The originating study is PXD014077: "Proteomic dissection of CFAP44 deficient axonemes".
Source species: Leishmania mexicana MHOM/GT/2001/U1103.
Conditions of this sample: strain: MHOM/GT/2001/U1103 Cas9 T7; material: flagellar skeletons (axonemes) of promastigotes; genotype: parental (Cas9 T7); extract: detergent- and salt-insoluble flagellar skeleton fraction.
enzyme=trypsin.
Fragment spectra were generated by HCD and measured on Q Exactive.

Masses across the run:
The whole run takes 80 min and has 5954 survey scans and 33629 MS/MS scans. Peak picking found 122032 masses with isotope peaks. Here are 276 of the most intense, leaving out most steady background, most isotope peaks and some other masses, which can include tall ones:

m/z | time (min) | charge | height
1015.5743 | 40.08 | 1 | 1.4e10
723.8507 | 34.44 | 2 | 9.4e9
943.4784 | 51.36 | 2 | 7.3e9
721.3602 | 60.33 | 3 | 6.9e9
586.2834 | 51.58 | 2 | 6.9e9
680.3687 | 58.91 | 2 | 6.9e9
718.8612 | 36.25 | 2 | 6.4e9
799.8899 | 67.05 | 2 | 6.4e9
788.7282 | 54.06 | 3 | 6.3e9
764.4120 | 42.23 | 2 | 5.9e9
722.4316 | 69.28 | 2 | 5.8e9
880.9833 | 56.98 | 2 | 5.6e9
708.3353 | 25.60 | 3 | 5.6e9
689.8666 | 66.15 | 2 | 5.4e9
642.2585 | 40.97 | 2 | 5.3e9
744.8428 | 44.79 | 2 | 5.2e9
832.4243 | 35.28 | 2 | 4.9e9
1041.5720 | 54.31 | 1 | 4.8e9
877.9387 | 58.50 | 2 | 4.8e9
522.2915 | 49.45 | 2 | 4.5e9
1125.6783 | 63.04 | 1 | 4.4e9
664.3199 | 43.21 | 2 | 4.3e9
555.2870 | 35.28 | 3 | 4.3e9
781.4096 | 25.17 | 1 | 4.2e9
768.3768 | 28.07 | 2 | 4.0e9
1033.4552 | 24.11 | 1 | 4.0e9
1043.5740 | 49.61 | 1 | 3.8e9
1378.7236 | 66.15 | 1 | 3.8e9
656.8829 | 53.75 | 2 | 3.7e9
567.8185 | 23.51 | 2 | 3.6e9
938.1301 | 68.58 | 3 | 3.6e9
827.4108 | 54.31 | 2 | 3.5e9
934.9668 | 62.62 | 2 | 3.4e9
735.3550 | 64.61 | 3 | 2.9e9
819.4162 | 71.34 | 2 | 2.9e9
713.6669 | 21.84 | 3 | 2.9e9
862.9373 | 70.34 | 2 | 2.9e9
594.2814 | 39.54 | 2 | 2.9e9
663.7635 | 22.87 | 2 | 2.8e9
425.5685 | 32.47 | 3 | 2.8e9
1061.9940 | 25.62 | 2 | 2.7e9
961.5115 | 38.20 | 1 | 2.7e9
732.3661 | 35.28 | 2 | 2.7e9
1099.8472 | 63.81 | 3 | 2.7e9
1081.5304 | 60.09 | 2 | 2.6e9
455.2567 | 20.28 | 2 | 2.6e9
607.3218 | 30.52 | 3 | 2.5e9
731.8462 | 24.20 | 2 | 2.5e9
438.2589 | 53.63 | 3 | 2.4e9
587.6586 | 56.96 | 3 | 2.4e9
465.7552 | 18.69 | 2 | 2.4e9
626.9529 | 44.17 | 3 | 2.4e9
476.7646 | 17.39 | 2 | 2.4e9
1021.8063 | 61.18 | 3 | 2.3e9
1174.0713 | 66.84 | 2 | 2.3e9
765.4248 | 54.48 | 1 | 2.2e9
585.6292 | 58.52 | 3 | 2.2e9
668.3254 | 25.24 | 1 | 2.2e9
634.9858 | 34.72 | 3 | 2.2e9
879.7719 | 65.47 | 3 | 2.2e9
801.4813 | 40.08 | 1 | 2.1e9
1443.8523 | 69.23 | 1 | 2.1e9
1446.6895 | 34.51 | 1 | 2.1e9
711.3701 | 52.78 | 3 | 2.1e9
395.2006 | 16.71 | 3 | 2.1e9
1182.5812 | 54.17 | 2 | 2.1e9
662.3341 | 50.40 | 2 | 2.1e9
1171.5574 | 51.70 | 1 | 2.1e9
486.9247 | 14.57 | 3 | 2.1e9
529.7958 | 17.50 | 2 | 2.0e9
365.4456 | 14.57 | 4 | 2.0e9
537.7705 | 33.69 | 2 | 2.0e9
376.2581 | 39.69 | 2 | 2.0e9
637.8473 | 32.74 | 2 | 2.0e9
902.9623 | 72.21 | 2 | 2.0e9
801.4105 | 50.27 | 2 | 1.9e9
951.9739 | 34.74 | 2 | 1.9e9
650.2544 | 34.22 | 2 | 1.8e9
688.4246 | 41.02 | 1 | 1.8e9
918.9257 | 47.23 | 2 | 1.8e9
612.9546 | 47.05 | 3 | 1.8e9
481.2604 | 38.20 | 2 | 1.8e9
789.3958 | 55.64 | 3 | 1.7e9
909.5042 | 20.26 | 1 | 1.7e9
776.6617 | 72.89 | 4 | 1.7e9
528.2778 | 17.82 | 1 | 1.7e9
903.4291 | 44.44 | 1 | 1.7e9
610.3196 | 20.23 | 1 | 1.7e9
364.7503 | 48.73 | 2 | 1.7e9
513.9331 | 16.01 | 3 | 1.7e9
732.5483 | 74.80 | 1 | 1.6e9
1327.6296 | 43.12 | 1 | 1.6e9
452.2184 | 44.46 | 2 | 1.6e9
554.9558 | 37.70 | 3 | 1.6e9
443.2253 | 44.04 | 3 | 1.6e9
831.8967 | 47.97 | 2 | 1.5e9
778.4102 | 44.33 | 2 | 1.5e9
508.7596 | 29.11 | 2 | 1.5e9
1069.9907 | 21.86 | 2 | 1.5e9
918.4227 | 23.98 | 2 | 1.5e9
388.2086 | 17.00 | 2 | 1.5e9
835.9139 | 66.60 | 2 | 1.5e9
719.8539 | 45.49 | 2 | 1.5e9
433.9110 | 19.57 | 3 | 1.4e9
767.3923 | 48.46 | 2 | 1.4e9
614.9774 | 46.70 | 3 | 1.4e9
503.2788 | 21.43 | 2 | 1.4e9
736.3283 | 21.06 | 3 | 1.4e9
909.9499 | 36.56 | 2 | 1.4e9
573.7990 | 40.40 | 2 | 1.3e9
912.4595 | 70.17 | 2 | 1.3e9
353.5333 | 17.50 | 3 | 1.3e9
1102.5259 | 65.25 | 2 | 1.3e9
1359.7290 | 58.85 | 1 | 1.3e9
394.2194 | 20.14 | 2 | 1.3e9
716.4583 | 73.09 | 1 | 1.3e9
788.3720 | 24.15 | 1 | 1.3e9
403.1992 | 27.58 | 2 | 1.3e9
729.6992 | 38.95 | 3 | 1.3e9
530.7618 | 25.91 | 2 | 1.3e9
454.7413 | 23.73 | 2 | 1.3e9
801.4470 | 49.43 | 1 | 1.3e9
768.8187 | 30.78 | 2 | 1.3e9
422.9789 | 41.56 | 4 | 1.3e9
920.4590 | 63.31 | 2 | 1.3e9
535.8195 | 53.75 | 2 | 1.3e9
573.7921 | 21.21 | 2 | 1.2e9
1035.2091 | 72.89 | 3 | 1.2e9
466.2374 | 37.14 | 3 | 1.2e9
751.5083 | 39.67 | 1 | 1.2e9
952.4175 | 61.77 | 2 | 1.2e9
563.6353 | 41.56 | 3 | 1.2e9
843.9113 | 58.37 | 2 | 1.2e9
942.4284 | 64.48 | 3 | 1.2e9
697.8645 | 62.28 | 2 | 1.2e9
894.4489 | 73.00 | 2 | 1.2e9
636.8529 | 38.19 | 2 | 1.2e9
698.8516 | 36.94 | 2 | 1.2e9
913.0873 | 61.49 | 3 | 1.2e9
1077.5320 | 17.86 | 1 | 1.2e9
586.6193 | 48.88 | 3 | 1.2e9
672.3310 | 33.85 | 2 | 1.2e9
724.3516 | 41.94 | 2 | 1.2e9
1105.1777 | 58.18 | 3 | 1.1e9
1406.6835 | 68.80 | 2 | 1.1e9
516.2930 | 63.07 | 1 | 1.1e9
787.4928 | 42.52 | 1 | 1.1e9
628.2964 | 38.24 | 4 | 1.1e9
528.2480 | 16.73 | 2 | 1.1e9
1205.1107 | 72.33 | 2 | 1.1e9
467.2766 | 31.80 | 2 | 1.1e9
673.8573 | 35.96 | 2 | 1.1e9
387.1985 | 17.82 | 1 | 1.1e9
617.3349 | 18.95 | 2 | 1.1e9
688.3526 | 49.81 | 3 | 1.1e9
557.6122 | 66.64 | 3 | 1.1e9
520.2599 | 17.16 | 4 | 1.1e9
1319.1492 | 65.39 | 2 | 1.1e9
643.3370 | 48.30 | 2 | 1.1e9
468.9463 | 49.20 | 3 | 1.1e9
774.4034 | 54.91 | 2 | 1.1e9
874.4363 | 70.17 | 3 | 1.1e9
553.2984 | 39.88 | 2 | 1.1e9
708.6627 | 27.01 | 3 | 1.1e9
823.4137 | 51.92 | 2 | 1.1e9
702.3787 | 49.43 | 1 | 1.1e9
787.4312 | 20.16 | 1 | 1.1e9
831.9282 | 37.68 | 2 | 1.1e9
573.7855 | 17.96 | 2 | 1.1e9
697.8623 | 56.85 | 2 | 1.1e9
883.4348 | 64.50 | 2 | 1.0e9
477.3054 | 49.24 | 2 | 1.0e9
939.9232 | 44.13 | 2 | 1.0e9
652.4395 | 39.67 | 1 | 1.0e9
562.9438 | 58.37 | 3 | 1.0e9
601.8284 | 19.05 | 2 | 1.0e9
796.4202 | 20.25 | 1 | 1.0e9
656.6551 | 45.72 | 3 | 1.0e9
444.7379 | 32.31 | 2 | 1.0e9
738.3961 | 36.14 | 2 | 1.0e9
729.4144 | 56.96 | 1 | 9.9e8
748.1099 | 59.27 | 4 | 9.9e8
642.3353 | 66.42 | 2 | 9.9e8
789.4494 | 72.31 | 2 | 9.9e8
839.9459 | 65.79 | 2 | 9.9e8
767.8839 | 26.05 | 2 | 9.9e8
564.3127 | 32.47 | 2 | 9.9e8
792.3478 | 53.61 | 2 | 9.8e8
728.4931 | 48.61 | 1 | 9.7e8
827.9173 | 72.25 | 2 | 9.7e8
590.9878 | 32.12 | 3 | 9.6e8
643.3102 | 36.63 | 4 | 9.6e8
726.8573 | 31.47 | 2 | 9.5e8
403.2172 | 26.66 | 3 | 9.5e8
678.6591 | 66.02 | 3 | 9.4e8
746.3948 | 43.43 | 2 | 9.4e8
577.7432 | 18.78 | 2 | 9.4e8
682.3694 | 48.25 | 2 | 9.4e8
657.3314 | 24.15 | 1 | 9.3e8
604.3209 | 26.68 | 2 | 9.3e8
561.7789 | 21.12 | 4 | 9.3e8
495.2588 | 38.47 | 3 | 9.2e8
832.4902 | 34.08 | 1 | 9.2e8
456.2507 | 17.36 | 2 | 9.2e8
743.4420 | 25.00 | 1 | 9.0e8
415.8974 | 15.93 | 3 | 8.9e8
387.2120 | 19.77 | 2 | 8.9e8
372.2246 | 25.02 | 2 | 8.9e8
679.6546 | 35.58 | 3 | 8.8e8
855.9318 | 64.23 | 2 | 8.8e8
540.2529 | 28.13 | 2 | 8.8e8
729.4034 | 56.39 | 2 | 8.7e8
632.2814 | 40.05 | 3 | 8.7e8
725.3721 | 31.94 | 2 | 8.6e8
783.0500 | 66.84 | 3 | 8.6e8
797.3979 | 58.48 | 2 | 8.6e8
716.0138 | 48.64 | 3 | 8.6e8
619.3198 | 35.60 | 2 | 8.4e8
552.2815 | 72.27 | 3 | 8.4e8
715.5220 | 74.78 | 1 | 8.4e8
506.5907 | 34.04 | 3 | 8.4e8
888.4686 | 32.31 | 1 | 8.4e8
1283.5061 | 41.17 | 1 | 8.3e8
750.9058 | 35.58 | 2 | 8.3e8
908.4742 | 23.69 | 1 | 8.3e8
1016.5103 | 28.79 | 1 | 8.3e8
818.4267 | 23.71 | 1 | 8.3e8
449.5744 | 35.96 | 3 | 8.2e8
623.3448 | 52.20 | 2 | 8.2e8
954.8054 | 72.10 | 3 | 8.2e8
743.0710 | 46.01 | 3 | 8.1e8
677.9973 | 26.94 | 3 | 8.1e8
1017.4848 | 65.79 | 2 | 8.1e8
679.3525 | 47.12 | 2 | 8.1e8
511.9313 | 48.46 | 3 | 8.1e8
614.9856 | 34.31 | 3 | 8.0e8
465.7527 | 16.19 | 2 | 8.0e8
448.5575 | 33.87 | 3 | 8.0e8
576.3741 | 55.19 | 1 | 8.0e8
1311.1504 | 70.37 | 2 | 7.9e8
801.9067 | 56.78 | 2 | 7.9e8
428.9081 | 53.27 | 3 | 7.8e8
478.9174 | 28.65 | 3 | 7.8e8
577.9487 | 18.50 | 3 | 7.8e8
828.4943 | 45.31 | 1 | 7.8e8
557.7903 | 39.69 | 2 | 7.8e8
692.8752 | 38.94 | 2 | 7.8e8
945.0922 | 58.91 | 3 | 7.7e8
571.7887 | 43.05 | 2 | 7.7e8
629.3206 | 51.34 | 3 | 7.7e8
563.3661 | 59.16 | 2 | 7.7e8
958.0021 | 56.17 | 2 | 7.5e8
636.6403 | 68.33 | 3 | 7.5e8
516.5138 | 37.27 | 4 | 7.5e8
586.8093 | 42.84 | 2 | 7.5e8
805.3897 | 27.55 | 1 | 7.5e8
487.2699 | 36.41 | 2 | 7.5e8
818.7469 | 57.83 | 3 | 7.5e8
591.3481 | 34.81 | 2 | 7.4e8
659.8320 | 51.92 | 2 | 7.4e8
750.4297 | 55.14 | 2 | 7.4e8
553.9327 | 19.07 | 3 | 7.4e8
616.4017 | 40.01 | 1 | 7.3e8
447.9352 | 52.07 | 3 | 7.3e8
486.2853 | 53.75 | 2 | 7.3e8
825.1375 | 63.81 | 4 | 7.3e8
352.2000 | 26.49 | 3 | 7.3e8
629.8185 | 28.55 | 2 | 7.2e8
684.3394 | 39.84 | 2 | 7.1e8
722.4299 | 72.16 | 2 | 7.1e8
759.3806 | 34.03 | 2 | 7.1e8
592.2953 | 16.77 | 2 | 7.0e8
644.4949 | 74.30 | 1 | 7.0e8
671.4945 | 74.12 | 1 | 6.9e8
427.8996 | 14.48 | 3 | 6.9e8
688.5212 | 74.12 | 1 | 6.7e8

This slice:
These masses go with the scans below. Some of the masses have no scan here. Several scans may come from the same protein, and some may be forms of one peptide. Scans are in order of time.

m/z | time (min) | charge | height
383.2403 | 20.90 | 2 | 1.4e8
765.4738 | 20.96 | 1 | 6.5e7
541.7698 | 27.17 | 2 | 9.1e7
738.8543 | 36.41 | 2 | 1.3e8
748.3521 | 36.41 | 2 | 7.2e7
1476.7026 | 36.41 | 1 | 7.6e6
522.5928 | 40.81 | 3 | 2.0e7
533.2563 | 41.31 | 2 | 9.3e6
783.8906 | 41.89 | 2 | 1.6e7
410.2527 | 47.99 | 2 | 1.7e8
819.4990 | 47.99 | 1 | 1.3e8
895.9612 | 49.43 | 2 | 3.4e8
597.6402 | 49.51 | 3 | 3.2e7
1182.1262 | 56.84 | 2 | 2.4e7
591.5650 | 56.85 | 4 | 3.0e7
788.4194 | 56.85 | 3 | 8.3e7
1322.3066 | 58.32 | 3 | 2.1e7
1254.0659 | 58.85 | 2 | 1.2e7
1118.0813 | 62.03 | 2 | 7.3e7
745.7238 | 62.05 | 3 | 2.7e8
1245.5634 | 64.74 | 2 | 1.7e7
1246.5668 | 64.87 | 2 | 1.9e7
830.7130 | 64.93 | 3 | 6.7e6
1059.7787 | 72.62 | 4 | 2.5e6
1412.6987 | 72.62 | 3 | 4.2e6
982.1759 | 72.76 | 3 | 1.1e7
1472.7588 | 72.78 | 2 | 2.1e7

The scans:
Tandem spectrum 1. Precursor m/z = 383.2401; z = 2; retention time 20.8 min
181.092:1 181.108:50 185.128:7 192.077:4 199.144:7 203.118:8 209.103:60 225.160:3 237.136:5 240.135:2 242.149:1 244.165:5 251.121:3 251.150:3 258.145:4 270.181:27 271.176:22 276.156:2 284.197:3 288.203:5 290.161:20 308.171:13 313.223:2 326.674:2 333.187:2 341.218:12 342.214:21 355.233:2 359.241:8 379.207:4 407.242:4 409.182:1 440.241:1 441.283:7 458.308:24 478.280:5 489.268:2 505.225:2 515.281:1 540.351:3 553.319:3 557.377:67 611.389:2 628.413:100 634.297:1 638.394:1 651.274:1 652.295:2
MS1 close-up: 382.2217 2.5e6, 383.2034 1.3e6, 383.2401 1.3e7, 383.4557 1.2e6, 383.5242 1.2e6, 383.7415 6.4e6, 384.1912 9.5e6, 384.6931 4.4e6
Proposed peptide: HAVVALR (confidence 0.99)
Fragment ions: y2+ 288.203; y3+ 359.241; y4+ 458.308; y5+ 557.377; y6+ 628.413; b2+ 209.103; b3+ 308.171; b4+ 407.242; b5+ 478.280; y2-NH3+ 271.176; y3-NH3+ 342.214; y4-NH3+ 441.283; y5-NH3+ 540.351; y6-NH3+ 611.389; b3-H2O+ 290.161; a2+ 181.108; internal AL 185.128; internal VV 199.144; internal AVV 270.181; internal VAL 284.197; internal AVVA 341.218

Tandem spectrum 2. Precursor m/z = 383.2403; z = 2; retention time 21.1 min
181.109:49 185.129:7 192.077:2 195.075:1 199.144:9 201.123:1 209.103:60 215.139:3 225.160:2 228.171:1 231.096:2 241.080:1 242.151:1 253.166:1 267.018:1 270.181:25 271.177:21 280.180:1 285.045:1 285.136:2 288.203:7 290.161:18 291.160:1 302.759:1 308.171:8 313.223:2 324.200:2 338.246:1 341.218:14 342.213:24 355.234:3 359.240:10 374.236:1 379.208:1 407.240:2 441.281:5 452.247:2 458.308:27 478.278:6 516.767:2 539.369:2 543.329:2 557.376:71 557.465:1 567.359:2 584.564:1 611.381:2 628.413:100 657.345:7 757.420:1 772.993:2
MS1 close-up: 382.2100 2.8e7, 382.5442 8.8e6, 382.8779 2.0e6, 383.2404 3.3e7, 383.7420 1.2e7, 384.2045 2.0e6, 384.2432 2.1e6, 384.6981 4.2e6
The same precursor as scan 1 and at about the same time. Shared peaks include scan 1's b3+, b4+, b5+, y2+, y3+, y4+, y5+ and y6+.
Proposed peptide: HAVVALR (confidence 0.99)
Fragment ions: y2+ 288.203; y3+ 359.240; y4+ 458.308; y5+ 557.376; y6+ 628.413; b2+ 209.103; b3+ 308.171; b4+ 407.240; b5+ 478.278; y2-NH3+ 271.177; y3-NH3+ 342.213; y4-NH3+ 441.281; y6-NH3+ 611.381; b3-H2O+ 290.161; a2+ 181.109; a3+ 280.180; precursor-H2O++ 374.236; internal AL 185.129; internal VV 199.144; internal AVV 270.181; internal AVVA 341.218

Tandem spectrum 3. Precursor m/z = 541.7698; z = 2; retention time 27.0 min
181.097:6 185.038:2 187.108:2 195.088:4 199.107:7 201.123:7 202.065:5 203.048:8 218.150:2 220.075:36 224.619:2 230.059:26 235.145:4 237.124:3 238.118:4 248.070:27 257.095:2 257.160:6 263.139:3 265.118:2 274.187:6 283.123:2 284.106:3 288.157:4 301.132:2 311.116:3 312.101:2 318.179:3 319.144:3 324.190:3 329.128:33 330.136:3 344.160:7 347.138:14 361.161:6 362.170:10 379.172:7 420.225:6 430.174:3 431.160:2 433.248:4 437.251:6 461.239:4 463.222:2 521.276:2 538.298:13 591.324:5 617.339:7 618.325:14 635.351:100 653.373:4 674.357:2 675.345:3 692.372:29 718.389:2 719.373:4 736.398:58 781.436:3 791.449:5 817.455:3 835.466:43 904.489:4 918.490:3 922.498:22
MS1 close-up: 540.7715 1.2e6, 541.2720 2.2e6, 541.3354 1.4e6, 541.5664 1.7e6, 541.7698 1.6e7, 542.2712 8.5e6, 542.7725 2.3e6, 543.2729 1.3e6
Proposed peptide: C(cam)SVTPTYVR (confidence 0.99)
Fragment ions: y2+ 274.187; y3+ 437.251; y4+ 538.298; y5+ 635.351; y5++ 318.179; y6+ 736.398; y7+ 835.466; y8+ 922.498; b2+ 248.070; b3+ 347.138; y2-NH3+ 257.160; y3-NH3+ 420.225; y4-NH3+ 521.276; y5-H2O+ 617.339; y5-NH3+ 618.325; y6-H2O+ 718.389; y6-NH3+ 719.373; y7-H2O+ 817.455; y8-H2O+ 904.489; b2-H2O+ 230.059; b3-H2O+ 329.128; b4-H2O+ 430.174; a2+ 220.075; a3+ 319.144; internal TP-H2O 181.097; internal SV 187.108; internal TP 199.107; internal VT 201.123; internal YV-CO 235.145; internal TY-CO 237.124; internal YV 263.139; internal TY 265.118; internal SVT 288.157; internal PTY-H2O 344.160; internal PTY 362.170; internal PTYV 461.239; internal TPTY 463.222

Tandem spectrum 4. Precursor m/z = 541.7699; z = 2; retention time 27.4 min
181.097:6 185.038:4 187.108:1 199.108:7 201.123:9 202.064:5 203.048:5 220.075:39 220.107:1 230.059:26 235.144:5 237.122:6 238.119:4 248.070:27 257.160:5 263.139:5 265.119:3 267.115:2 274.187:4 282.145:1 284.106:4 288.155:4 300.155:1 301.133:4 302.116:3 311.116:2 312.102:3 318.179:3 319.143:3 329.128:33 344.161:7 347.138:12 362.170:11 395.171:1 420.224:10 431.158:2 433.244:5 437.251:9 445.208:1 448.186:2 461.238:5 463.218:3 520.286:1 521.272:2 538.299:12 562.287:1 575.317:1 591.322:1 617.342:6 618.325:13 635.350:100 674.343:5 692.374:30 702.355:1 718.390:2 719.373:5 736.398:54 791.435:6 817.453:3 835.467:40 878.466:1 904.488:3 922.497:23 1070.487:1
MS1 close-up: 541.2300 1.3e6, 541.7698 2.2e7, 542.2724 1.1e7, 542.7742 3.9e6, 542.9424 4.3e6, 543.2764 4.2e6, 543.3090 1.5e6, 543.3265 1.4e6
The same precursor as scan 3 and at about the same time. The peaks in common include scan 3's y2+, y3+, y4+, y5+, y5++, y6+, y7+ and y8+.
Proposed peptide: C(cam)SVTPTYVR (confidence 0.99)
Fragment ions: y2+ 274.187; y3+ 437.251; y4+ 538.299; y5+ 635.350; y5++ 318.179; y6+ 736.398; y7+ 835.467; y8+ 922.497; b2+ 248.070; b3+ 347.138; b4+ 448.186; y2-NH3+ 257.160; y3-NH3+ 420.224; y4-H2O+ 520.286; y4-NH3+ 521.272; y5-H2O+ 617.342; y5-NH3+ 618.325; y6-H2O+ 718.390; y6-NH3+ 719.373; y7-H2O+ 817.453; y8-H2O+ 904.488; b2-H2O+ 230.059; b3-H2O+ 329.128; a2+ 220.075; a3+ 319.143; internal TP-H2O 181.097; internal SV 187.108; internal TP 199.108; internal VT 201.123; internal YV-CO 235.144; internal TY-CO 237.122; internal YV 263.139; internal TY 265.119; internal TPT-H2O 282.145; internal SVT 288.155; internal TPT 300.155; internal PTY-H2O 344.161; internal PTY 362.170; internal PTYV 461.238; internal TPTY 463.218

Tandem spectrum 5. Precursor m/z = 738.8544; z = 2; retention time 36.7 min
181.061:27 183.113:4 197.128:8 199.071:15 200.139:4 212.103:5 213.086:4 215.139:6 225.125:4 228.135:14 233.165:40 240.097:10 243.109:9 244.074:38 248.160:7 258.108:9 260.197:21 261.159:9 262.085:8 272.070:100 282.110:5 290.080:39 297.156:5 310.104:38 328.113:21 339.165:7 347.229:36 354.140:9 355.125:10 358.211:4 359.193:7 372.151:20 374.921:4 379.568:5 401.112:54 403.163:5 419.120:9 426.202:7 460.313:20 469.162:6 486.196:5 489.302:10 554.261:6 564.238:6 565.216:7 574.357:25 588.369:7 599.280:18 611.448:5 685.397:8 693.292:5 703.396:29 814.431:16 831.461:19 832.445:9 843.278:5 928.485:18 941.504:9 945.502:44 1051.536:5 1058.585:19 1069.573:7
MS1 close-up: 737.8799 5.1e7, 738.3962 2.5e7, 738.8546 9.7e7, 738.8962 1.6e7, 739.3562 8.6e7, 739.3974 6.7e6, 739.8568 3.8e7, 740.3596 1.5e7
Proposed peptide: EC(cam)ELNQENLSIK (confidence 0.99)
Fragment ions: y2+ 260.197; y3+ 347.229; y4+ 460.313; y5+ 574.357; y6+ 703.396; y7+ 831.461; y8+ 945.502; y9+ 1058.585; b2+ 290.080; b3+ 419.120; y7-NH3+ 814.431; b2-H2O+ 272.070; b3-H2O+ 401.112; a2+ 262.085; internal LN-CO 200.139; internal LN 228.135; internal QE-H2O 240.097; internal NQ 243.109; internal QE 258.108; internal NQE-H2O 354.140; internal NQE 372.151; internal C(cam)EL 403.163; internal NQEN 486.196

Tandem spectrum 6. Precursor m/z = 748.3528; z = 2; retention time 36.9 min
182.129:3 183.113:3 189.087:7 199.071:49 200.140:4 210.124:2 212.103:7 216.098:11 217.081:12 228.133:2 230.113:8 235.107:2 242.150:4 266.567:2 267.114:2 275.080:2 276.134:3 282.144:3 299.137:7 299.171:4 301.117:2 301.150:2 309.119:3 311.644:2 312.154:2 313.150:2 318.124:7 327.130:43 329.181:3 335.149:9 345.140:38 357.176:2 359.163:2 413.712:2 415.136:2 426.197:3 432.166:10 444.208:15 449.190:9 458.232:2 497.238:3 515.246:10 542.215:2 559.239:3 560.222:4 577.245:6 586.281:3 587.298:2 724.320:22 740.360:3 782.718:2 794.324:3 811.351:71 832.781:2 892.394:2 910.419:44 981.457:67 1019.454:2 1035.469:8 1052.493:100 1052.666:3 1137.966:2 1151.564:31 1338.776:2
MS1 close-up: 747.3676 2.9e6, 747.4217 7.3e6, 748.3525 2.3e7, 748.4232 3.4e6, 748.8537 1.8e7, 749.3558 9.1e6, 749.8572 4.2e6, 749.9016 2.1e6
Proposed peptide: DTQVAAVSFQNC(cam)R (confidence 0.99)
Fragment ions: y2+ 335.149; y3+ 449.190; y4+ 577.245; y5+ 724.320; y6+ 811.351; y7+ 910.419; y8+ 981.457; y9+ 1052.493; y10+ 1151.564; b2+ 217.081; b3+ 345.140; b4+ 444.208; b5+ 515.246; b6+ 586.281; y2-NH3+ 318.124; y3-NH3+ 432.166; y4-H2O+ 559.239; y4-NH3+ 560.222; y6-NH3+ 794.324; y9-NH3+ 1035.469; b2-H2O+ 199.071; b3-H2O+ 327.130; b4-H2O+ 426.197; b5-H2O+ 497.238; a2+ 189.087; internal QV-CO 200.140; internal TQ-H2O 212.103; internal QV 228.133; internal TQ 230.113; internal SF 235.107; internal VAA 242.150; internal NC(cam) 275.080; internal FQ 276.134; internal QVA 299.171; internal TQV 329.181

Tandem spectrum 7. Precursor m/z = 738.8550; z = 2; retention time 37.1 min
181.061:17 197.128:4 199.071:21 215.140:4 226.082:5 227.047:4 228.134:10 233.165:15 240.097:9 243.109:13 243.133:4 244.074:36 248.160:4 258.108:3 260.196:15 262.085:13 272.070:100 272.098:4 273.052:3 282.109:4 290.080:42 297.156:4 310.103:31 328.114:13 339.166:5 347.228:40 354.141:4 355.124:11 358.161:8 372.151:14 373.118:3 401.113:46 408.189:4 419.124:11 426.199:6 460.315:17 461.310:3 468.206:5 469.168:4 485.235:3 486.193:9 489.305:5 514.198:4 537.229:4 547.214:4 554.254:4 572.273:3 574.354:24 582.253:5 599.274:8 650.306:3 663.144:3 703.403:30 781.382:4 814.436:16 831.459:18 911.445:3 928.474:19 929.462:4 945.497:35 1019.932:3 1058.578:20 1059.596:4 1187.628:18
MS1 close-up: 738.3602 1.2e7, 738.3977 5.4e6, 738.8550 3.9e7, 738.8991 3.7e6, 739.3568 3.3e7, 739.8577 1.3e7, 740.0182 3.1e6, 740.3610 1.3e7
The same precursor as scan 5 and at about the same time. Recurring here: scan 5's y2+, y3+, y4+, y5+, y6+, y7+, y8+ and y9+.
Proposed peptide: EC(cam)ELNQENLSIK (confidence 0.99)
Fragment ions: y2+ 260.196; y3+ 347.228; y4+ 460.315; y5+ 574.354; y6+ 703.403; y7+ 831.459; y8+ 945.497; y9+ 1058.578; y10+ 1187.628; b2+ 290.080; b3+ 419.124; y7-NH3+ 814.436; y8-NH3+ 928.474; b2-H2O+ 272.070; b3-H2O+ 401.113; b4-H2O+ 514.198; a2+ 262.085; internal EL-CO 215.140; internal LN 228.134; internal QE-H2O 240.097; internal NQ 243.109; internal EL 243.133; internal QE 258.108; internal NQE-H2O 354.141; internal NQE 372.151; internal ELNQ 485.235; internal NQEN 486.193

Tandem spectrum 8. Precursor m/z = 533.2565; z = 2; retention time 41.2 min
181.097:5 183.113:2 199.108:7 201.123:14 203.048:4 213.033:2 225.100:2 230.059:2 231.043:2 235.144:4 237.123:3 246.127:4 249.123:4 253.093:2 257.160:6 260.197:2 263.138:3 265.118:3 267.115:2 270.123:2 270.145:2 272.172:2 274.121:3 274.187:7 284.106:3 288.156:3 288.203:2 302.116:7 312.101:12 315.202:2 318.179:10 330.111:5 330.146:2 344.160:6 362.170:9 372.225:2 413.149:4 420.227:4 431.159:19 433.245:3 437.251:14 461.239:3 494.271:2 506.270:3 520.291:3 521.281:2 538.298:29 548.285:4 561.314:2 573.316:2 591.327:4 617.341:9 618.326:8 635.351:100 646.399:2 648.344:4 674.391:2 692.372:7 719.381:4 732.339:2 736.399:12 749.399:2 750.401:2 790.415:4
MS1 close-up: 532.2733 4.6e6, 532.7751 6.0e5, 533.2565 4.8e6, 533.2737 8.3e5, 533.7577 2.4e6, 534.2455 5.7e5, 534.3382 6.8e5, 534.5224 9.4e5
Compared with scan 3, the neutral mass is about 17.03 Da lighter. Recurring here: scan 3's y2+, y3+, y4+, y5+, y5++ and y6+. Shifted by that mass: scan 3's b2+ to 231.043, b3+ to 330.111.
Proposed peptide: C(pyrocam)SVTPTYVR (confidence 0.75)
Fragment ions: y2+ 274.187; y3+ 437.251; y4+ 538.298; y5+ 635.351; y5++ 318.179; y6+ 736.399; b2+ 231.043; b3+ 330.111; b4+ 431.159; y2-NH3+ 257.160; y3-NH3+ 420.227; y4-H2O+ 520.291; y5-H2O+ 617.341; y5-NH3+ 618.326; b2-H2O+ 213.033; b3-H2O+ 312.101; b4-H2O+ 413.149; a2+ 203.048; a3+ 302.116; internal TP-H2O 181.097; internal VT-H2O 183.113; internal TP 199.108; internal VT 201.123; internal YV-CO 235.144; internal TY-CO 237.123; internal YV 263.138; internal TY 265.118; internal SVT-H2O 270.145; internal SVT 288.156; internal PTY-H2O 344.160; internal PTY 362.170; internal PTYV 461.239

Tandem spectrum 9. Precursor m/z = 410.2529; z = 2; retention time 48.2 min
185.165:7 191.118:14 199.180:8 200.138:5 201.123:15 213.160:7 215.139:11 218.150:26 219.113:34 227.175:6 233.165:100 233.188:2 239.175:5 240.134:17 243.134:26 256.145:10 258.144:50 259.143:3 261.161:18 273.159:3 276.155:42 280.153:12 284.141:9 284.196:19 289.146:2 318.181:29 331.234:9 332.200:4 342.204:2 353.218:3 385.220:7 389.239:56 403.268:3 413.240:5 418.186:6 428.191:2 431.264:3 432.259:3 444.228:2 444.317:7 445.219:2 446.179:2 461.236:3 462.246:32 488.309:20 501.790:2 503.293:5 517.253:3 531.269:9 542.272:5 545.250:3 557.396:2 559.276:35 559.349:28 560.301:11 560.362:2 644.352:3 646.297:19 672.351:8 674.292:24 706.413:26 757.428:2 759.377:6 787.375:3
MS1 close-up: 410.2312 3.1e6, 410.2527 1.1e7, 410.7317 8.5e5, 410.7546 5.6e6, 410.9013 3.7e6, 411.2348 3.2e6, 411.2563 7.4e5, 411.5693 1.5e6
Proposed peptide: LFAVLEK (confidence 0.99)
Fragment ions: y2+ 276.155; y3+ 389.239; y4+ 488.309; y5+ 559.349; y6+ 706.413; b2+ 261.161; b3+ 332.200; b4+ 431.264; y2-H2O+ 258.144; a2+ 233.165; a4+ 403.268; internal VL-CO 185.165; internal FA-CO 191.118; internal VL 213.160; internal LE-CO 215.139; internal FA 219.113; internal LE 243.134; internal AVL 284.196; internal FAV 318.181; internal VLE 342.204; internal AVLE 413.240

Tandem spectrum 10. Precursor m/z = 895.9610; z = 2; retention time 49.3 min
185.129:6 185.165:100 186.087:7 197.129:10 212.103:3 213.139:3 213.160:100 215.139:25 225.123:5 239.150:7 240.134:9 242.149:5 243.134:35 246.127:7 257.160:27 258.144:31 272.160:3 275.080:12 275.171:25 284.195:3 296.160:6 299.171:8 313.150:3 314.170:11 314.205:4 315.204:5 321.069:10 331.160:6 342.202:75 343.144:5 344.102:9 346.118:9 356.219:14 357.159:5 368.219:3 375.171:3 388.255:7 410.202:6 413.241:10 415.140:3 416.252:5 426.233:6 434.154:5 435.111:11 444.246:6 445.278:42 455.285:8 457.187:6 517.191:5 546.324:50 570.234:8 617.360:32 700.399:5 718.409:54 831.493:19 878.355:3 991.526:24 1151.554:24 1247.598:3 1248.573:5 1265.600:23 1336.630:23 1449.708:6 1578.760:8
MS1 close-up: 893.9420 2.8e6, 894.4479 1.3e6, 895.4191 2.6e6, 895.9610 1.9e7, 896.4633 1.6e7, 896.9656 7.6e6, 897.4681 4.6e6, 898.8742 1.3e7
Proposed peptide: VIELANC(cam)C(cam)ITATGIQK (confidence 0.99)
Fragment ions: y2+ 275.171; y3+ 388.255; y4+ 445.278; y5+ 546.324; y6+ 617.360; y7+ 718.409; y8+ 831.493; y8++ 416.252; y9+ 991.526; y10+ 1151.554; y11+ 1265.600; y12+ 1336.630; y13+ 1449.708; y14+ 1578.760; b2+ 213.160; b3+ 342.202; b4+ 455.285; y2-H2O+ 257.160; y2-NH3+ 258.144; y7-H2O+ 700.399; y11-H2O+ 1247.598; y11-NH3+ 1248.573; a2+ 185.165; a3+ 314.205; internal LA 185.129; internal AN 186.087; internal IT-H2O 197.129; internal IT 215.139; internal IE-H2O 225.123; internal IQ 242.149; internal IE 243.134; internal TGI 272.160; internal NC(cam) 275.080; internal ELA-H2O 296.160; internal LAN 299.171; internal ELA 314.170; internal C(cam)C(cam) 321.069; internal TATG 331.160; internal ANC(cam) 346.118; internal IEL 356.219; internal C(cam)IT-H2O 357.159; internal C(cam)IT 375.171; internal C(cam)C(cam)I 434.154; internal NC(cam)C(cam) 435.111

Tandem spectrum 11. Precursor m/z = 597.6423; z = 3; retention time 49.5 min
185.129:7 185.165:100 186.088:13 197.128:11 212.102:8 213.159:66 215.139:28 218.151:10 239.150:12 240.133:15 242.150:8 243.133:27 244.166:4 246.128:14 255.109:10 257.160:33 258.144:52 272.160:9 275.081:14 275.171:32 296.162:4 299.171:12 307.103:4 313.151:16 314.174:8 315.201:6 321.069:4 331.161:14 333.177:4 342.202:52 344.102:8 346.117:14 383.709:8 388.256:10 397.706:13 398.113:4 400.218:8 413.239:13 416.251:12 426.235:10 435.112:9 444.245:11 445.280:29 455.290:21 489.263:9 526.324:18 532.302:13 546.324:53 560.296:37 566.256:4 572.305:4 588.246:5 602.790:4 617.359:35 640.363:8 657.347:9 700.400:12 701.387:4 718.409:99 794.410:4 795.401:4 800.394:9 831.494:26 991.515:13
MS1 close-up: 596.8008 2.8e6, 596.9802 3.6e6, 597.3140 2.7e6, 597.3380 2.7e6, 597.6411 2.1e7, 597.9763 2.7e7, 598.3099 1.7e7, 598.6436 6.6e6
Same neutral mass as scan 10, at another charge and at about the same time. The peaks in common include that scan's y3+, y4+, y5+, y6+, y7+, y8+, y8++ and y9+.
Proposed peptide: VIELANC(cam)C(cam)ITATGIQK (confidence 0.99)
Fragment ions: y2+ 275.171; y3+ 388.256; y4+ 445.280; y5+ 546.324; y6+ 617.359; y7+ 718.409; y8+ 831.494; y8++ 416.251; y9+ 991.515; b2+ 213.159; b3+ 342.202; b4+ 455.290; b5+ 526.324; b6+ 640.363; b7+ 800.394; y2-H2O+ 257.160; y2-NH3+ 258.144; y7-H2O+ 700.400; y7-NH3+ 701.387; a2+ 185.165; internal LA 185.129; internal AN 186.088; internal IT-H2O 197.128; internal IT 215.139; internal IQ 242.150; internal IE 243.133; internal TGI 272.160; internal NC(cam) 275.081; internal LAN 299.171; internal C(cam)C(cam) 321.069; internal TATG 331.161; internal ANC(cam) 346.117; internal TGIQ 400.218; internal NC(cam)C(cam) 435.112

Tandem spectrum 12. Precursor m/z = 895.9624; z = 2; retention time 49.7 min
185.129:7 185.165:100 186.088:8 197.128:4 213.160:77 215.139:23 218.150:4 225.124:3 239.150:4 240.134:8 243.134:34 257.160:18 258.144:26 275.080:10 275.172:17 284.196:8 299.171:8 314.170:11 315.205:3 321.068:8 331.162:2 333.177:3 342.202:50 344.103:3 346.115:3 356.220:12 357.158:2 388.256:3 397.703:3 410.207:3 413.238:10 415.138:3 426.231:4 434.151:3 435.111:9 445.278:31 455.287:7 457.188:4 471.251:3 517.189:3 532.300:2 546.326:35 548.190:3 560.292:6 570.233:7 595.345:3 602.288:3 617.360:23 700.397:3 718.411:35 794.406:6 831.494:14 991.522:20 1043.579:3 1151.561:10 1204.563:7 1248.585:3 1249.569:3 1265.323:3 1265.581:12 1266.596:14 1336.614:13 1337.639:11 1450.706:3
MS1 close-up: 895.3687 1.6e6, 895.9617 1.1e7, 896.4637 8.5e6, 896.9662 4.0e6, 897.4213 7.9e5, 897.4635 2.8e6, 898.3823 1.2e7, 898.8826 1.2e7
Same precursor as scan 10 and at about the same time. Recurring here: that scan's y3+, y4+, y5+, y6+, y7+, y8+, y9+ and y10+.
Proposed peptide: VIELANC(cam)C(cam)ITATGIQK (confidence 0.99)
Fragment ions: y2+ 275.172; y3+ 388.256; y4+ 445.278; y5+ 546.326; y6+ 617.360; y7+ 718.411; y8+ 831.494; y9+ 991.522; y10+ 1151.561; b2+ 213.160; b3+ 342.202; b4+ 455.287; y2-H2O+ 257.160; y2-NH3+ 258.144; y7-H2O+ 700.397; a2+ 185.165; internal LA 185.129; internal AN 186.088; internal IT-H2O 197.128; internal IT 215.139; internal IE-H2O 225.124; internal IE 243.134; internal NC(cam) 275.080; internal LAN 299.171; internal ELA 314.170; internal C(cam)C(cam) 321.068; internal TATG 331.162; internal IEL 356.220; internal C(cam)C(cam)I 434.151; internal NC(cam)C(cam) 435.111

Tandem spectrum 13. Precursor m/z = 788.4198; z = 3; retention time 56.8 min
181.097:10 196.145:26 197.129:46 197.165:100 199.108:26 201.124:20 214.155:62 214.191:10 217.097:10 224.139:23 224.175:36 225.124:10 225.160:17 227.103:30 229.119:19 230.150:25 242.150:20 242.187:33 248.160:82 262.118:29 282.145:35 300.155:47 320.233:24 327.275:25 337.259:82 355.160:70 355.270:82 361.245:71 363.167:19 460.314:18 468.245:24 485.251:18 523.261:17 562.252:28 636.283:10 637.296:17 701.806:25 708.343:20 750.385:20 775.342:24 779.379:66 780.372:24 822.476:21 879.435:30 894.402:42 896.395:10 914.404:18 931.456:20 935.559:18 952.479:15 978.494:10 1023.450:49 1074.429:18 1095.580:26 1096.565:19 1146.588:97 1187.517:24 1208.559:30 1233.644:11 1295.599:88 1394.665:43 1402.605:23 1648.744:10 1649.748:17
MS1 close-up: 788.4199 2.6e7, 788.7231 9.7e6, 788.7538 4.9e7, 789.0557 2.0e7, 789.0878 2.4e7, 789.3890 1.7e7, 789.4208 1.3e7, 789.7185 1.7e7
Proposed peptide: KLIPTTFDQSHC(cam)ITNFVLTK (confidence 0.90)
Fragment ions: y2+ 248.160; y3+ 361.245; y4+ 460.314; y7+ 822.476; y8+ 935.559; y9+ 1095.580; b2+ 242.187; b3+ 355.270; b16++ 952.479; y2-H2O+ 230.150; b2-H2O+ 224.175; b2-NH3+ 225.160; b3-H2O+ 337.259; a2+ 214.191; a3+ 327.275; internal PTT-H2O 282.145; internal PTT 300.155; internal TNF 363.167; internal PTTFD 562.252

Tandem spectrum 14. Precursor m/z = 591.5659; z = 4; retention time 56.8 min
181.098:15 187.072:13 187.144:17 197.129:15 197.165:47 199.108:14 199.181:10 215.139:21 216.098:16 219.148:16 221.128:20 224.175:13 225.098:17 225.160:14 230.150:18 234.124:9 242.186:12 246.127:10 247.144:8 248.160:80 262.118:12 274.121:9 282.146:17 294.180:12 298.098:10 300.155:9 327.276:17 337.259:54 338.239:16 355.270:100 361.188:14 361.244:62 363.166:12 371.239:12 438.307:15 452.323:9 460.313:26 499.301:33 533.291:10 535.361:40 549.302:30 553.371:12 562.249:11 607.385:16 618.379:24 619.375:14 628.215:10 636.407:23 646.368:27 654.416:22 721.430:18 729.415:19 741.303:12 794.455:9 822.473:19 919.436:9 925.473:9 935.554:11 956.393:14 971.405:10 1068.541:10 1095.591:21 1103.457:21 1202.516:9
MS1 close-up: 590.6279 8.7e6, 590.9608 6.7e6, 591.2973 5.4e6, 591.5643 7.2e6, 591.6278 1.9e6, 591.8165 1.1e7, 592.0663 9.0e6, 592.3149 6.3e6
The same neutral mass as scan 13, in a different charge state and at about the same time. Recurring here: that scan's b2+, b3+, y2+, y3+, y4+, y7+, y8+ and y9+.
Proposed peptide: KLIPTTFDQSHC(cam)ITNFVLTK (confidence 0.99)
Fragment ions: y2+ 248.160; y3+ 361.244; y4+ 460.313; y5+ 607.385; y6+ 721.430; y7+ 822.473; y8+ 935.554; y9+ 1095.591; b2+ 242.186; b3+ 355.270; b4+ 452.323; b5+ 553.371; b6+ 654.416; y2-H2O+ 230.150; b2-H2O+ 224.175; b2-NH3+ 225.160; b3-H2O+ 337.259; b5-H2O+ 535.361; b6-H2O+ 636.407; a3+ 327.276; internal PT-H2O 181.098; internal IT-CO 187.144; internal IT-H2O 197.129; internal PT 199.108; internal IT 215.139; internal QS 216.098; internal FV-CO 219.148; internal SH 225.098; internal NF-CO 234.124; internal C(cam)I-CO 246.127; internal FV 247.144; internal NF 262.118; internal C(cam)I 274.121; internal PTT-H2O 282.146; internal HC(cam) 298.098; internal PTT 300.155; internal NFV 361.188; internal TNF 363.166; internal PTTFD 562.249

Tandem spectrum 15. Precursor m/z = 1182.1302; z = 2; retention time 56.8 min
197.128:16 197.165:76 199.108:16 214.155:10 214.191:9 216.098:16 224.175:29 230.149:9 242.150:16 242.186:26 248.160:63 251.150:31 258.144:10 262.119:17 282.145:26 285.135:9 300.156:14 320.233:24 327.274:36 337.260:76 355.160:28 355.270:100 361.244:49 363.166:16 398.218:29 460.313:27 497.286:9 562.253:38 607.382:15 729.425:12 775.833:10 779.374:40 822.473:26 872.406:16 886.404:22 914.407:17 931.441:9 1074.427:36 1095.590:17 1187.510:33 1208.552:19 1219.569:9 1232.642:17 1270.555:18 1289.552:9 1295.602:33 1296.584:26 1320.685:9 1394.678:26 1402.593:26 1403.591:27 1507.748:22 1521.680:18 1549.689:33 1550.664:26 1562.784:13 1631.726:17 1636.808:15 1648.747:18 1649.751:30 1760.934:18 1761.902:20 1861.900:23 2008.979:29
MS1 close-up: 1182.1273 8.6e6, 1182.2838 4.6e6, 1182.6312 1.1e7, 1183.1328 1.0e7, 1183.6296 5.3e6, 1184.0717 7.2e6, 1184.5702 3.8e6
Same neutral mass as scan 13, in a different charge state and at about the same time. Recurring here: scan 13's b2+, b3+, y2+, y3+, y4+, y7+ and y9+.
Proposed peptide: KLIPTTFDQSHC(cam)ITNFVLTK (confidence 0.99)
Fragment ions: y2+ 248.160; y3+ 361.244; y4+ 460.313; y5+ 607.382; y7+ 822.473; y9+ 1095.590; y10+ 1232.642; y17+ 2008.979; b2+ 242.186; b3+ 355.270; y2-H2O+ 230.149; b2-H2O+ 224.175; b3-H2O+ 337.260; a2+ 214.191; a3+ 327.274; internal PTT-H2O 282.145; internal PTT 300.156; internal TNF 363.166; internal PTTFD 562.253

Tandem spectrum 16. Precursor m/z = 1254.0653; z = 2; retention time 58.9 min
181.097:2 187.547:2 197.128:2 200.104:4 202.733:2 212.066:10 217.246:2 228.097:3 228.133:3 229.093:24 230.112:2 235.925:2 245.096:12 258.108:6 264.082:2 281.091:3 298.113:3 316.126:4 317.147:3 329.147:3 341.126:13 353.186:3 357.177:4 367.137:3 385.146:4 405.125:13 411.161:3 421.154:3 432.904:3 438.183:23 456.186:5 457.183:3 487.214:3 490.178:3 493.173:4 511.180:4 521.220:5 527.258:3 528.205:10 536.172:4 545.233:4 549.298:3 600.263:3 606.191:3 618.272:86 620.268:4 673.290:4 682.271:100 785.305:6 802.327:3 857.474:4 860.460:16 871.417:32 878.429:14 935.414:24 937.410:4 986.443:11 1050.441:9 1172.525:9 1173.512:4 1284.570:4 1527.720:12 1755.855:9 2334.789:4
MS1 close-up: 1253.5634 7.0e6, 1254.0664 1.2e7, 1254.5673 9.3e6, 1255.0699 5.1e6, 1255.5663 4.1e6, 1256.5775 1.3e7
Proposed peptide: NNSSAAQEINLQWDGPVPM(ox)C(cam)MK as its M+1 isotope (confidence 0.85)
Fragment ions: y3+ 438.183; y5+ 682.271; y8+ 935.414; y9+ 1050.441; b2+ 229.093; b3+ 316.126; b6+ 545.233; b7+ 673.290; b8+ 802.327; y3-NH3+ 421.154; y4-CH4SO+ 521.220; y5-CH4SO+ 618.272; y8-CH4SO+ 871.417; y9-CH4SO+ 986.443; y10-CH4SO+ 1172.525; b2-NH3+ 212.066; b3-H2O+ 298.113; b4-H2O+ 385.146; b5-H2O+ 456.186; b6-NH3+ 528.205; b8-NH3+ 785.305; internal PV 197.128; internal AQ 200.104; internal IN 228.133; internal SAA 230.112; internal PM(ox) 245.096; internal QE 258.108; internal SSAA 317.147; internal AQE 329.147; internal EIN 357.177; internal PM(ox)C(cam) 405.125

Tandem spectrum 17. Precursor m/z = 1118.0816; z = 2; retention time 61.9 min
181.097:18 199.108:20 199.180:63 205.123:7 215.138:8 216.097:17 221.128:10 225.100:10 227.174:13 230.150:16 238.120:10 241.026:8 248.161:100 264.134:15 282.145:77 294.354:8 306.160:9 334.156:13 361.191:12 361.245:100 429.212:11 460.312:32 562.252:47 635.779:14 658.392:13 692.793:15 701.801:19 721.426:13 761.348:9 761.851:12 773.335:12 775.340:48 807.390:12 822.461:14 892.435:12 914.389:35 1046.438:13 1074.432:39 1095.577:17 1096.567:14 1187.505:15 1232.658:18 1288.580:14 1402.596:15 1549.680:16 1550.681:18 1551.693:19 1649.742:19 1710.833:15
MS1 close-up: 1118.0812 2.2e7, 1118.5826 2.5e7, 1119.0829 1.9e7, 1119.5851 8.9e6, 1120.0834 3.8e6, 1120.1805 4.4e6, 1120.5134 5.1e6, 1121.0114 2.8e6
Compared with scan 14, this peptide measures about 128.09 Da lighter. The peaks in common include scan 14's y2+, y3+, y4+, y6+, y7+ and y9+.
Proposed peptide: LIPTTFDQSHC(cam)ITNFVLTK (confidence 0.90)
Fragment ions: y2+ 248.161; y3+ 361.245; y4+ 460.312; y6+ 721.426; y7+ 822.461; y9+ 1095.577; y10+ 1232.658; b2+ 227.174; y2-H2O+ 230.150; a2+ 199.180; internal PTTFD 562.252

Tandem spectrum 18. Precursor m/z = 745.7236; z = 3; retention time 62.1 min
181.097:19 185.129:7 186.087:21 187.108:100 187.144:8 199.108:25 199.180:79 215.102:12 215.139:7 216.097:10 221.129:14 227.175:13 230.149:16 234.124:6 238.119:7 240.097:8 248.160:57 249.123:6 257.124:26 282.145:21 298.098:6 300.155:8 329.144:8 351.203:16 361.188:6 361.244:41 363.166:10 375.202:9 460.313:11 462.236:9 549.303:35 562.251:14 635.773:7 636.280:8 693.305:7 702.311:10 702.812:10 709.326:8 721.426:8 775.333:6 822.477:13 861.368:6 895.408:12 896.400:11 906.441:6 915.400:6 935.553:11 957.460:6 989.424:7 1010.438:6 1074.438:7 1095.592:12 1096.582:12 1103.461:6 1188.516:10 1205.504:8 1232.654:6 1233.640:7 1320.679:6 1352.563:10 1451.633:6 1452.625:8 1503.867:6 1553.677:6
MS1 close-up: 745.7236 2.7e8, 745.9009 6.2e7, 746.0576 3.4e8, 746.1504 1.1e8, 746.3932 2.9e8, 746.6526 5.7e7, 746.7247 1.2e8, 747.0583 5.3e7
Same neutral mass as scan 17, in a different charge state and at about the same time. Recurring here: scan 17's b2+, y2+, y3+, y4+, y6+, y7+, y9+ and y10+.
Proposed peptide: LIPTTFDQSHC(cam)ITNFVLTK (confidence 0.99)
Fragment ions: y2+ 248.160; y3+ 361.244; y4+ 460.313; y6+ 721.426; y7+ 822.477; y8+ 935.553; y9+ 1095.592; y10+ 1232.654; b2+ 227.175; y2-H2O+ 230.149; a2+ 199.180; internal PTT-H2O 282.145; internal PTT 300.155; internal NFV 361.188; internal TNF 363.166; internal TNFV 462.236; internal PTTFD 562.251

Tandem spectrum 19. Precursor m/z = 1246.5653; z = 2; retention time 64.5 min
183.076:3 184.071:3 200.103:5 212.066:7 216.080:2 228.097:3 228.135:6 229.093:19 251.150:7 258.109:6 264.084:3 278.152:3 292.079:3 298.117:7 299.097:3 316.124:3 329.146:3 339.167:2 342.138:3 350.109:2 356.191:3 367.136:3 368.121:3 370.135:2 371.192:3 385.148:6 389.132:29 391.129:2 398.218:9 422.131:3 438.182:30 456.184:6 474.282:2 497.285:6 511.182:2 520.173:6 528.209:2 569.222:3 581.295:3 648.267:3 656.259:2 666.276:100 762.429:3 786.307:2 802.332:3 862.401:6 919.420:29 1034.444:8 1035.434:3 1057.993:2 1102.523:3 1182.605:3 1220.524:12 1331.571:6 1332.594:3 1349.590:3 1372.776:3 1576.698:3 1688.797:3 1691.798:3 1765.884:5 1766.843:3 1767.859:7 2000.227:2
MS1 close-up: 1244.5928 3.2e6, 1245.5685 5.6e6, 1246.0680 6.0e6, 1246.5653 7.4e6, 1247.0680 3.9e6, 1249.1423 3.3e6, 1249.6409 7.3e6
Proposed peptide: NNSSAAQEINLQWDGPVPMC(cam)MK as its M+2 isotope (confidence 0.85) or NNSSAAQEIN(deam)LQWDGPVPMC(cam)MK as its M+1 isotope (confidence 0.10)
Fragment ions (top candidate): y2+ 278.152; y3+ 438.182; y4+ 569.222; y5+ 666.276; y7+ 862.401; y8+ 919.420; y9+ 1034.444; y10+ 1220.524; y14+ 1688.797; b2+ 229.093; b3+ 316.124; b8+ 802.332; y11-NH3+ 1331.571; b2-NH3+ 212.066; b3-H2O+ 298.117; b3-NH3+ 299.097; b4-H2O+ 385.148; b5-H2O+ 456.184; b6-NH3+ 528.209; b7-NH3+ 656.259; internal AQ 200.103; internal IN 228.135; internal QE 258.109; internal MC(cam)-CO 264.084; internal MC(cam) 292.079; internal AQE 329.146; internal NLQ 356.191; internal QEI 371.192; internal PMC(cam) 389.132; internal PMC(cam)M 520.173

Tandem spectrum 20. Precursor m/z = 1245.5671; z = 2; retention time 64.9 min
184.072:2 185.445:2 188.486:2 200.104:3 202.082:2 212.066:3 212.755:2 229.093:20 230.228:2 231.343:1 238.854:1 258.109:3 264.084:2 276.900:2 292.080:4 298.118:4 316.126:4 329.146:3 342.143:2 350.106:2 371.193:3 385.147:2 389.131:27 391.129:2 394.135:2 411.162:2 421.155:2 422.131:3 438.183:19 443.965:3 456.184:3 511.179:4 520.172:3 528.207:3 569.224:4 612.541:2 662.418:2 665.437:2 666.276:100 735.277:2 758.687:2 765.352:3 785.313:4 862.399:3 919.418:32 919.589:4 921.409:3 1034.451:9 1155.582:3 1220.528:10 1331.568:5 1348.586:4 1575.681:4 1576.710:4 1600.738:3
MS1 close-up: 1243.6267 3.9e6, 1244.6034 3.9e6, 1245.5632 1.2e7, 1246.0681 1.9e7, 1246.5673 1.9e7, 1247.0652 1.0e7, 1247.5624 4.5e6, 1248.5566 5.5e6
Proposed peptide: NNSSAAQEINLQWDGPVPMC(cam)MK (confidence 0.99)
Fragment ions: y3+ 438.183; y4+ 569.224; y5+ 666.276; y6+ 765.352; y7+ 862.399; y8+ 919.418; y9+ 1034.451; y10+ 1220.528; y11+ 1348.586; b2+ 229.093; b3+ 316.126; y3-NH3+ 421.155; y11-NH3+ 1331.568; b2-NH3+ 212.066; b3-H2O+ 298.118; b4-H2O+ 385.147; b5-H2O+ 456.184; b6-NH3+ 528.207; b8-NH3+ 785.313; internal NS-H2O 184.072; internal AQ 200.104; internal NS 202.082; internal QE 258.109; internal MC(cam)-CO 264.084; internal MC(cam) 292.080; internal AQE 329.146; internal QEI 371.193; internal PMC(cam) 389.131; internal PMC(cam)M 520.172

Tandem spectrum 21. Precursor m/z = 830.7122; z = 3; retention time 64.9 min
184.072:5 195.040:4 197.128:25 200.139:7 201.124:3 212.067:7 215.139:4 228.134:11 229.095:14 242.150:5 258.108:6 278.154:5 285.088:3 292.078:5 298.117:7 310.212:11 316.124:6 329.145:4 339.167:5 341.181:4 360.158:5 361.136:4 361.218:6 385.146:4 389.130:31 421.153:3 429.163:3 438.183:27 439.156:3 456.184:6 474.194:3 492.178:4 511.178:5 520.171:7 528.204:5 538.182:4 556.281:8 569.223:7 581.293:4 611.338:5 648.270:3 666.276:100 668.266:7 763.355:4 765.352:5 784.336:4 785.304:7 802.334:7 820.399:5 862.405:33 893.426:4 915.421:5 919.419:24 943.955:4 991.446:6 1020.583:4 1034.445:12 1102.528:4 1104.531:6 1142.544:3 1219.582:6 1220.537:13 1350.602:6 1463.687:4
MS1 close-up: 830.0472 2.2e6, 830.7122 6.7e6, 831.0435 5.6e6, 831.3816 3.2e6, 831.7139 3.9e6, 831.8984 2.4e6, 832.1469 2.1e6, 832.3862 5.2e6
Same neutral mass as scan 20, in a different charge state and at about the same time. Recurring here: scan 20's y3+, y4+, y5+, y6+, y7+, y8+, y9+ and y10+.
Proposed peptide: NNSSAAQEINLQWDGPVPMC(cam)MK (confidence 0.99)
Fragment ions: y2+ 278.154; y3+ 438.183; y4+ 569.223; y5+ 666.276; y6+ 765.352; y7+ 862.405; y8+ 919.419; y9+ 1034.445; y10+ 1220.537; b2+ 229.095; b3+ 316.124; b5+ 474.194; b8+ 802.334; b9+ 915.421; b11+ 1142.544; y3-NH3+ 421.153; b2-NH3+ 212.067; b3-H2O+ 298.117; b4-H2O+ 385.146; b5-H2O+ 456.184; b6-NH3+ 528.204; b8-H2O+ 784.336; b8-NH3+ 785.304; internal PV 197.128; internal IN-CO 200.139; internal IN 228.134; internal LQ 242.150; internal QE 258.108; internal MC(cam) 292.078; internal AQE 329.145; internal PMC(cam) 389.130; internal PMC(cam)M 520.171

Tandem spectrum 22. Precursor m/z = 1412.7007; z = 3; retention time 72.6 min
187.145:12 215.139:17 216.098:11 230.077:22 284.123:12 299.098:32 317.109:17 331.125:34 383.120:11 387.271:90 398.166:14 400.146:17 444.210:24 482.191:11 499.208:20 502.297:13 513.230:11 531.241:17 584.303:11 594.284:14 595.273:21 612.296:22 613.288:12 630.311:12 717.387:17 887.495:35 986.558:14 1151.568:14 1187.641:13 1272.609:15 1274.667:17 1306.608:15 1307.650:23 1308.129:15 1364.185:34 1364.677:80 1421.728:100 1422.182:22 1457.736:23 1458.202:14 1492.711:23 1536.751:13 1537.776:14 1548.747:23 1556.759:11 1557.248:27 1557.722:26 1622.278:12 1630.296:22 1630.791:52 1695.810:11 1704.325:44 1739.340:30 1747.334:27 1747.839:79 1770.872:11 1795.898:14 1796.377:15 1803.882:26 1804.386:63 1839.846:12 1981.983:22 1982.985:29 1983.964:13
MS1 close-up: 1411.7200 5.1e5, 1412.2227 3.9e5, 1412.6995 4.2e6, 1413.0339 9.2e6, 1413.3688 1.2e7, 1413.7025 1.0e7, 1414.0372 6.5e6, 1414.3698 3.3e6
Proposed peptide: LTNDSVLSFFQAADLANQRYPNSFDFSSNVGLTNDLVR (confidence 0.99)
Fragment ions: y3+ 387.271; y4+ 502.297; y6+ 717.387; y8+ 887.495; y9+ 986.558; y11+ 1187.641; y12+ 1274.667; y13+ 1421.728; y14+ 1536.751; y16+ 1770.872; y18+ 1981.983; y23++ 1307.650; y24++ 1364.185; y27++ 1492.711; y28++ 1556.759; y29++ 1630.296; y31++ 1747.334; y32++ 1803.882; b2+ 215.139; b4+ 444.210; b5+ 531.241; b6+ 630.311; b5-H2O+ 513.230; b6-H2O+ 612.296; b6-NH3+ 613.288; a2+ 187.145; internal TN 216.098; internal ND 230.077; internal NDS-H2O 299.098; internal NDS 317.109; internal TND 331.125; y24++ isotope 1364.677; y28++ isotope 1557.248; y29++ isotope 1630.791; y31++ isotope 1747.839; y32++ isotope 1804.386; y18+ isotope 1982.985

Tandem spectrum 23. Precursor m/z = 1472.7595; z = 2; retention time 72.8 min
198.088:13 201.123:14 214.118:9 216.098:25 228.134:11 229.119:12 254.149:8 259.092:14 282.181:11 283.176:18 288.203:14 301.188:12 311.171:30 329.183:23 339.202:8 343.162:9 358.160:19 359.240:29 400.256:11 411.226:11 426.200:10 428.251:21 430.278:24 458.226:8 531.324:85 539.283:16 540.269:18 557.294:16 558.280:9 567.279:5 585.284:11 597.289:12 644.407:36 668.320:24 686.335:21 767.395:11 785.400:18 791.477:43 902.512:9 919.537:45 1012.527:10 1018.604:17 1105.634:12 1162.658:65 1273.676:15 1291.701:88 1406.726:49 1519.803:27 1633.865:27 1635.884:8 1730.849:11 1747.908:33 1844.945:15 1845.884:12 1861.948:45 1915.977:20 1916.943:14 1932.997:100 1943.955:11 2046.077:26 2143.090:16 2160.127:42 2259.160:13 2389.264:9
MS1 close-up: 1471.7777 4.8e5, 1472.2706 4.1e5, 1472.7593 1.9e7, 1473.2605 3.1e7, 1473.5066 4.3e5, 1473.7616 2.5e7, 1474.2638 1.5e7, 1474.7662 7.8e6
Proposed peptide: GASLVEEVNIANNNLDEGSVQFITAALR (confidence 0.99)
Fragment ions: y2+ 288.203; y3+ 359.240; y4+ 430.278; y5+ 531.324; y6+ 644.407; y7+ 791.477; y8+ 919.537; y9+ 1018.604; y10+ 1105.634; y11+ 1162.658; y12+ 1291.701; y13+ 1406.726; y14+ 1519.803; y15+ 1633.865; y16+ 1747.908; y17+ 1861.948; y18+ 1932.997; y19+ 2046.077; y20+ 2160.127; y21+ 2259.160; b3+ 216.098; b4+ 329.183; b5+ 428.251; b6+ 557.294; b7+ 686.335; b8+ 785.400; b10+ 1012.527; y8-NH3+ 902.512; y12-H2O+ 1273.676; y20-NH3+ 2143.090; b3-H2O+ 198.088; b4-H2O+ 311.171; b6-H2O+ 539.283; b7-H2O+ 668.320; b8-H2O+ 767.395; a4+ 301.188; a5+ 400.256; internal SL 201.123; internal VN 214.118; internal NI 228.134; internal VE 229.119; internal EE 259.092; internal EVN 343.162; internal VEE 358.160

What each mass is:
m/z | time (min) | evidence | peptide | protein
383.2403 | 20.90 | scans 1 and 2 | HAVVALR | Paraflagellar rod component (E9ATK7)
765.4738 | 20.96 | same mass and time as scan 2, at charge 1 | HAVVALR | Paraflagellar rod component (E9ATK7)
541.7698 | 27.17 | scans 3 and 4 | C(cam)SVTPTYVR | Paraflagellar rod component (E9ATK7)
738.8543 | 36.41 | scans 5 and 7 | EC(cam)ELNQENLSIK | Paraflagellar rod component (E9ATK7)
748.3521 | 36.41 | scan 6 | DTQVAAVSFQNC(cam)R | Paraflagellar rod component (E9ATK7)
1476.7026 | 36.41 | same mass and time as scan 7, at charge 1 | EC(cam)ELNQENLSIK | Paraflagellar rod component (E9ATK7)
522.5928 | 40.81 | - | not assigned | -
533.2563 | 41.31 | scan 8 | C(pyrocam)SVTPTYVR (uncertain) | Paraflagellar rod component (E9ATK7), if the peptide is right
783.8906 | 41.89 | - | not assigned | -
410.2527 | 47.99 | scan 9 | LFAVLEK | Paraflagellar rod component (E9ATK7)
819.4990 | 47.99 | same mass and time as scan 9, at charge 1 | LFAVLEK | Paraflagellar rod component (E9ATK7)
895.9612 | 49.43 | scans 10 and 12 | VIELANC(cam)C(cam)ITATGIQK | Paraflagellar rod component (E9ATK7)
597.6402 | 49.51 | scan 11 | VIELANC(cam)C(cam)ITATGIQK | Paraflagellar rod component (E9ATK7)
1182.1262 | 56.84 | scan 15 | KLIPTTFDQSHC(cam)ITNFVLTK | Paraflagellar rod component (E9ATK7)
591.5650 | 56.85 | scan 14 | KLIPTTFDQSHC(cam)ITNFVLTK | Paraflagellar rod component (E9ATK7)
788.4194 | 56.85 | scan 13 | KLIPTTFDQSHC(cam)ITNFVLTK | Paraflagellar rod component (E9ATK7)
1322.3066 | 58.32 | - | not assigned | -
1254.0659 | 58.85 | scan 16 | NNSSAAQEINLQWDGPVPM(ox)C(cam)MK as its M+1 isotope | Paraflagellar rod component (E9ATK7)
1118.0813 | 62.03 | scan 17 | LIPTTFDQSHC(cam)ITNFVLTK | Paraflagellar rod component (E9ATK7)
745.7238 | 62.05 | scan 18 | LIPTTFDQSHC(cam)ITNFVLTK | Paraflagellar rod component (E9ATK7)
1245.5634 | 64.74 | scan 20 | NNSSAAQEINLQWDGPVPMC(cam)MK | Paraflagellar rod component (E9ATK7)
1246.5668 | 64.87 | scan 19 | NNSSAAQEINLQWDGPVPMC(cam)MK as its M+2 isotope | Paraflagellar rod component (E9ATK7)
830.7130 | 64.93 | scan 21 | NNSSAAQEINLQWDGPVPMC(cam)MK | Paraflagellar rod component (E9ATK7)
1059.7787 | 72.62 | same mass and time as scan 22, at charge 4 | LTNDSVLSFFQAADLANQRYPNSFDFSSNVGLTNDLVR | Paraflagellar rod component (E9ATK7)
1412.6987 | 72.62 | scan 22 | LTNDSVLSFFQAADLANQRYPNSFDFSSNVGLTNDLVR | Paraflagellar rod component (E9ATK7)
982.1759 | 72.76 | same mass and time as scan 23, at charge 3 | GASLVEEVNIANNNLDEGSVQFITAALR | Paraflagellar rod component (E9ATK7)
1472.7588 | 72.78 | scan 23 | GASLVEEVNIANNNLDEGSVQFITAALR | Paraflagellar rod component (E9ATK7)

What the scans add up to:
- Scans 1, 2, 3, 4, 5, 6, 7, 9, 10, 11, 12, 13, 14, 15, 16, 17, 18, 19, 20, 21, 22 and 23: 11 peptides of Paraflagellar rod component (LMXM_36_4230, E9ATK7). These scans cover residues 193-272, 277-317 and 359-409 of its 1079 residues. Scan 8 may belong here too.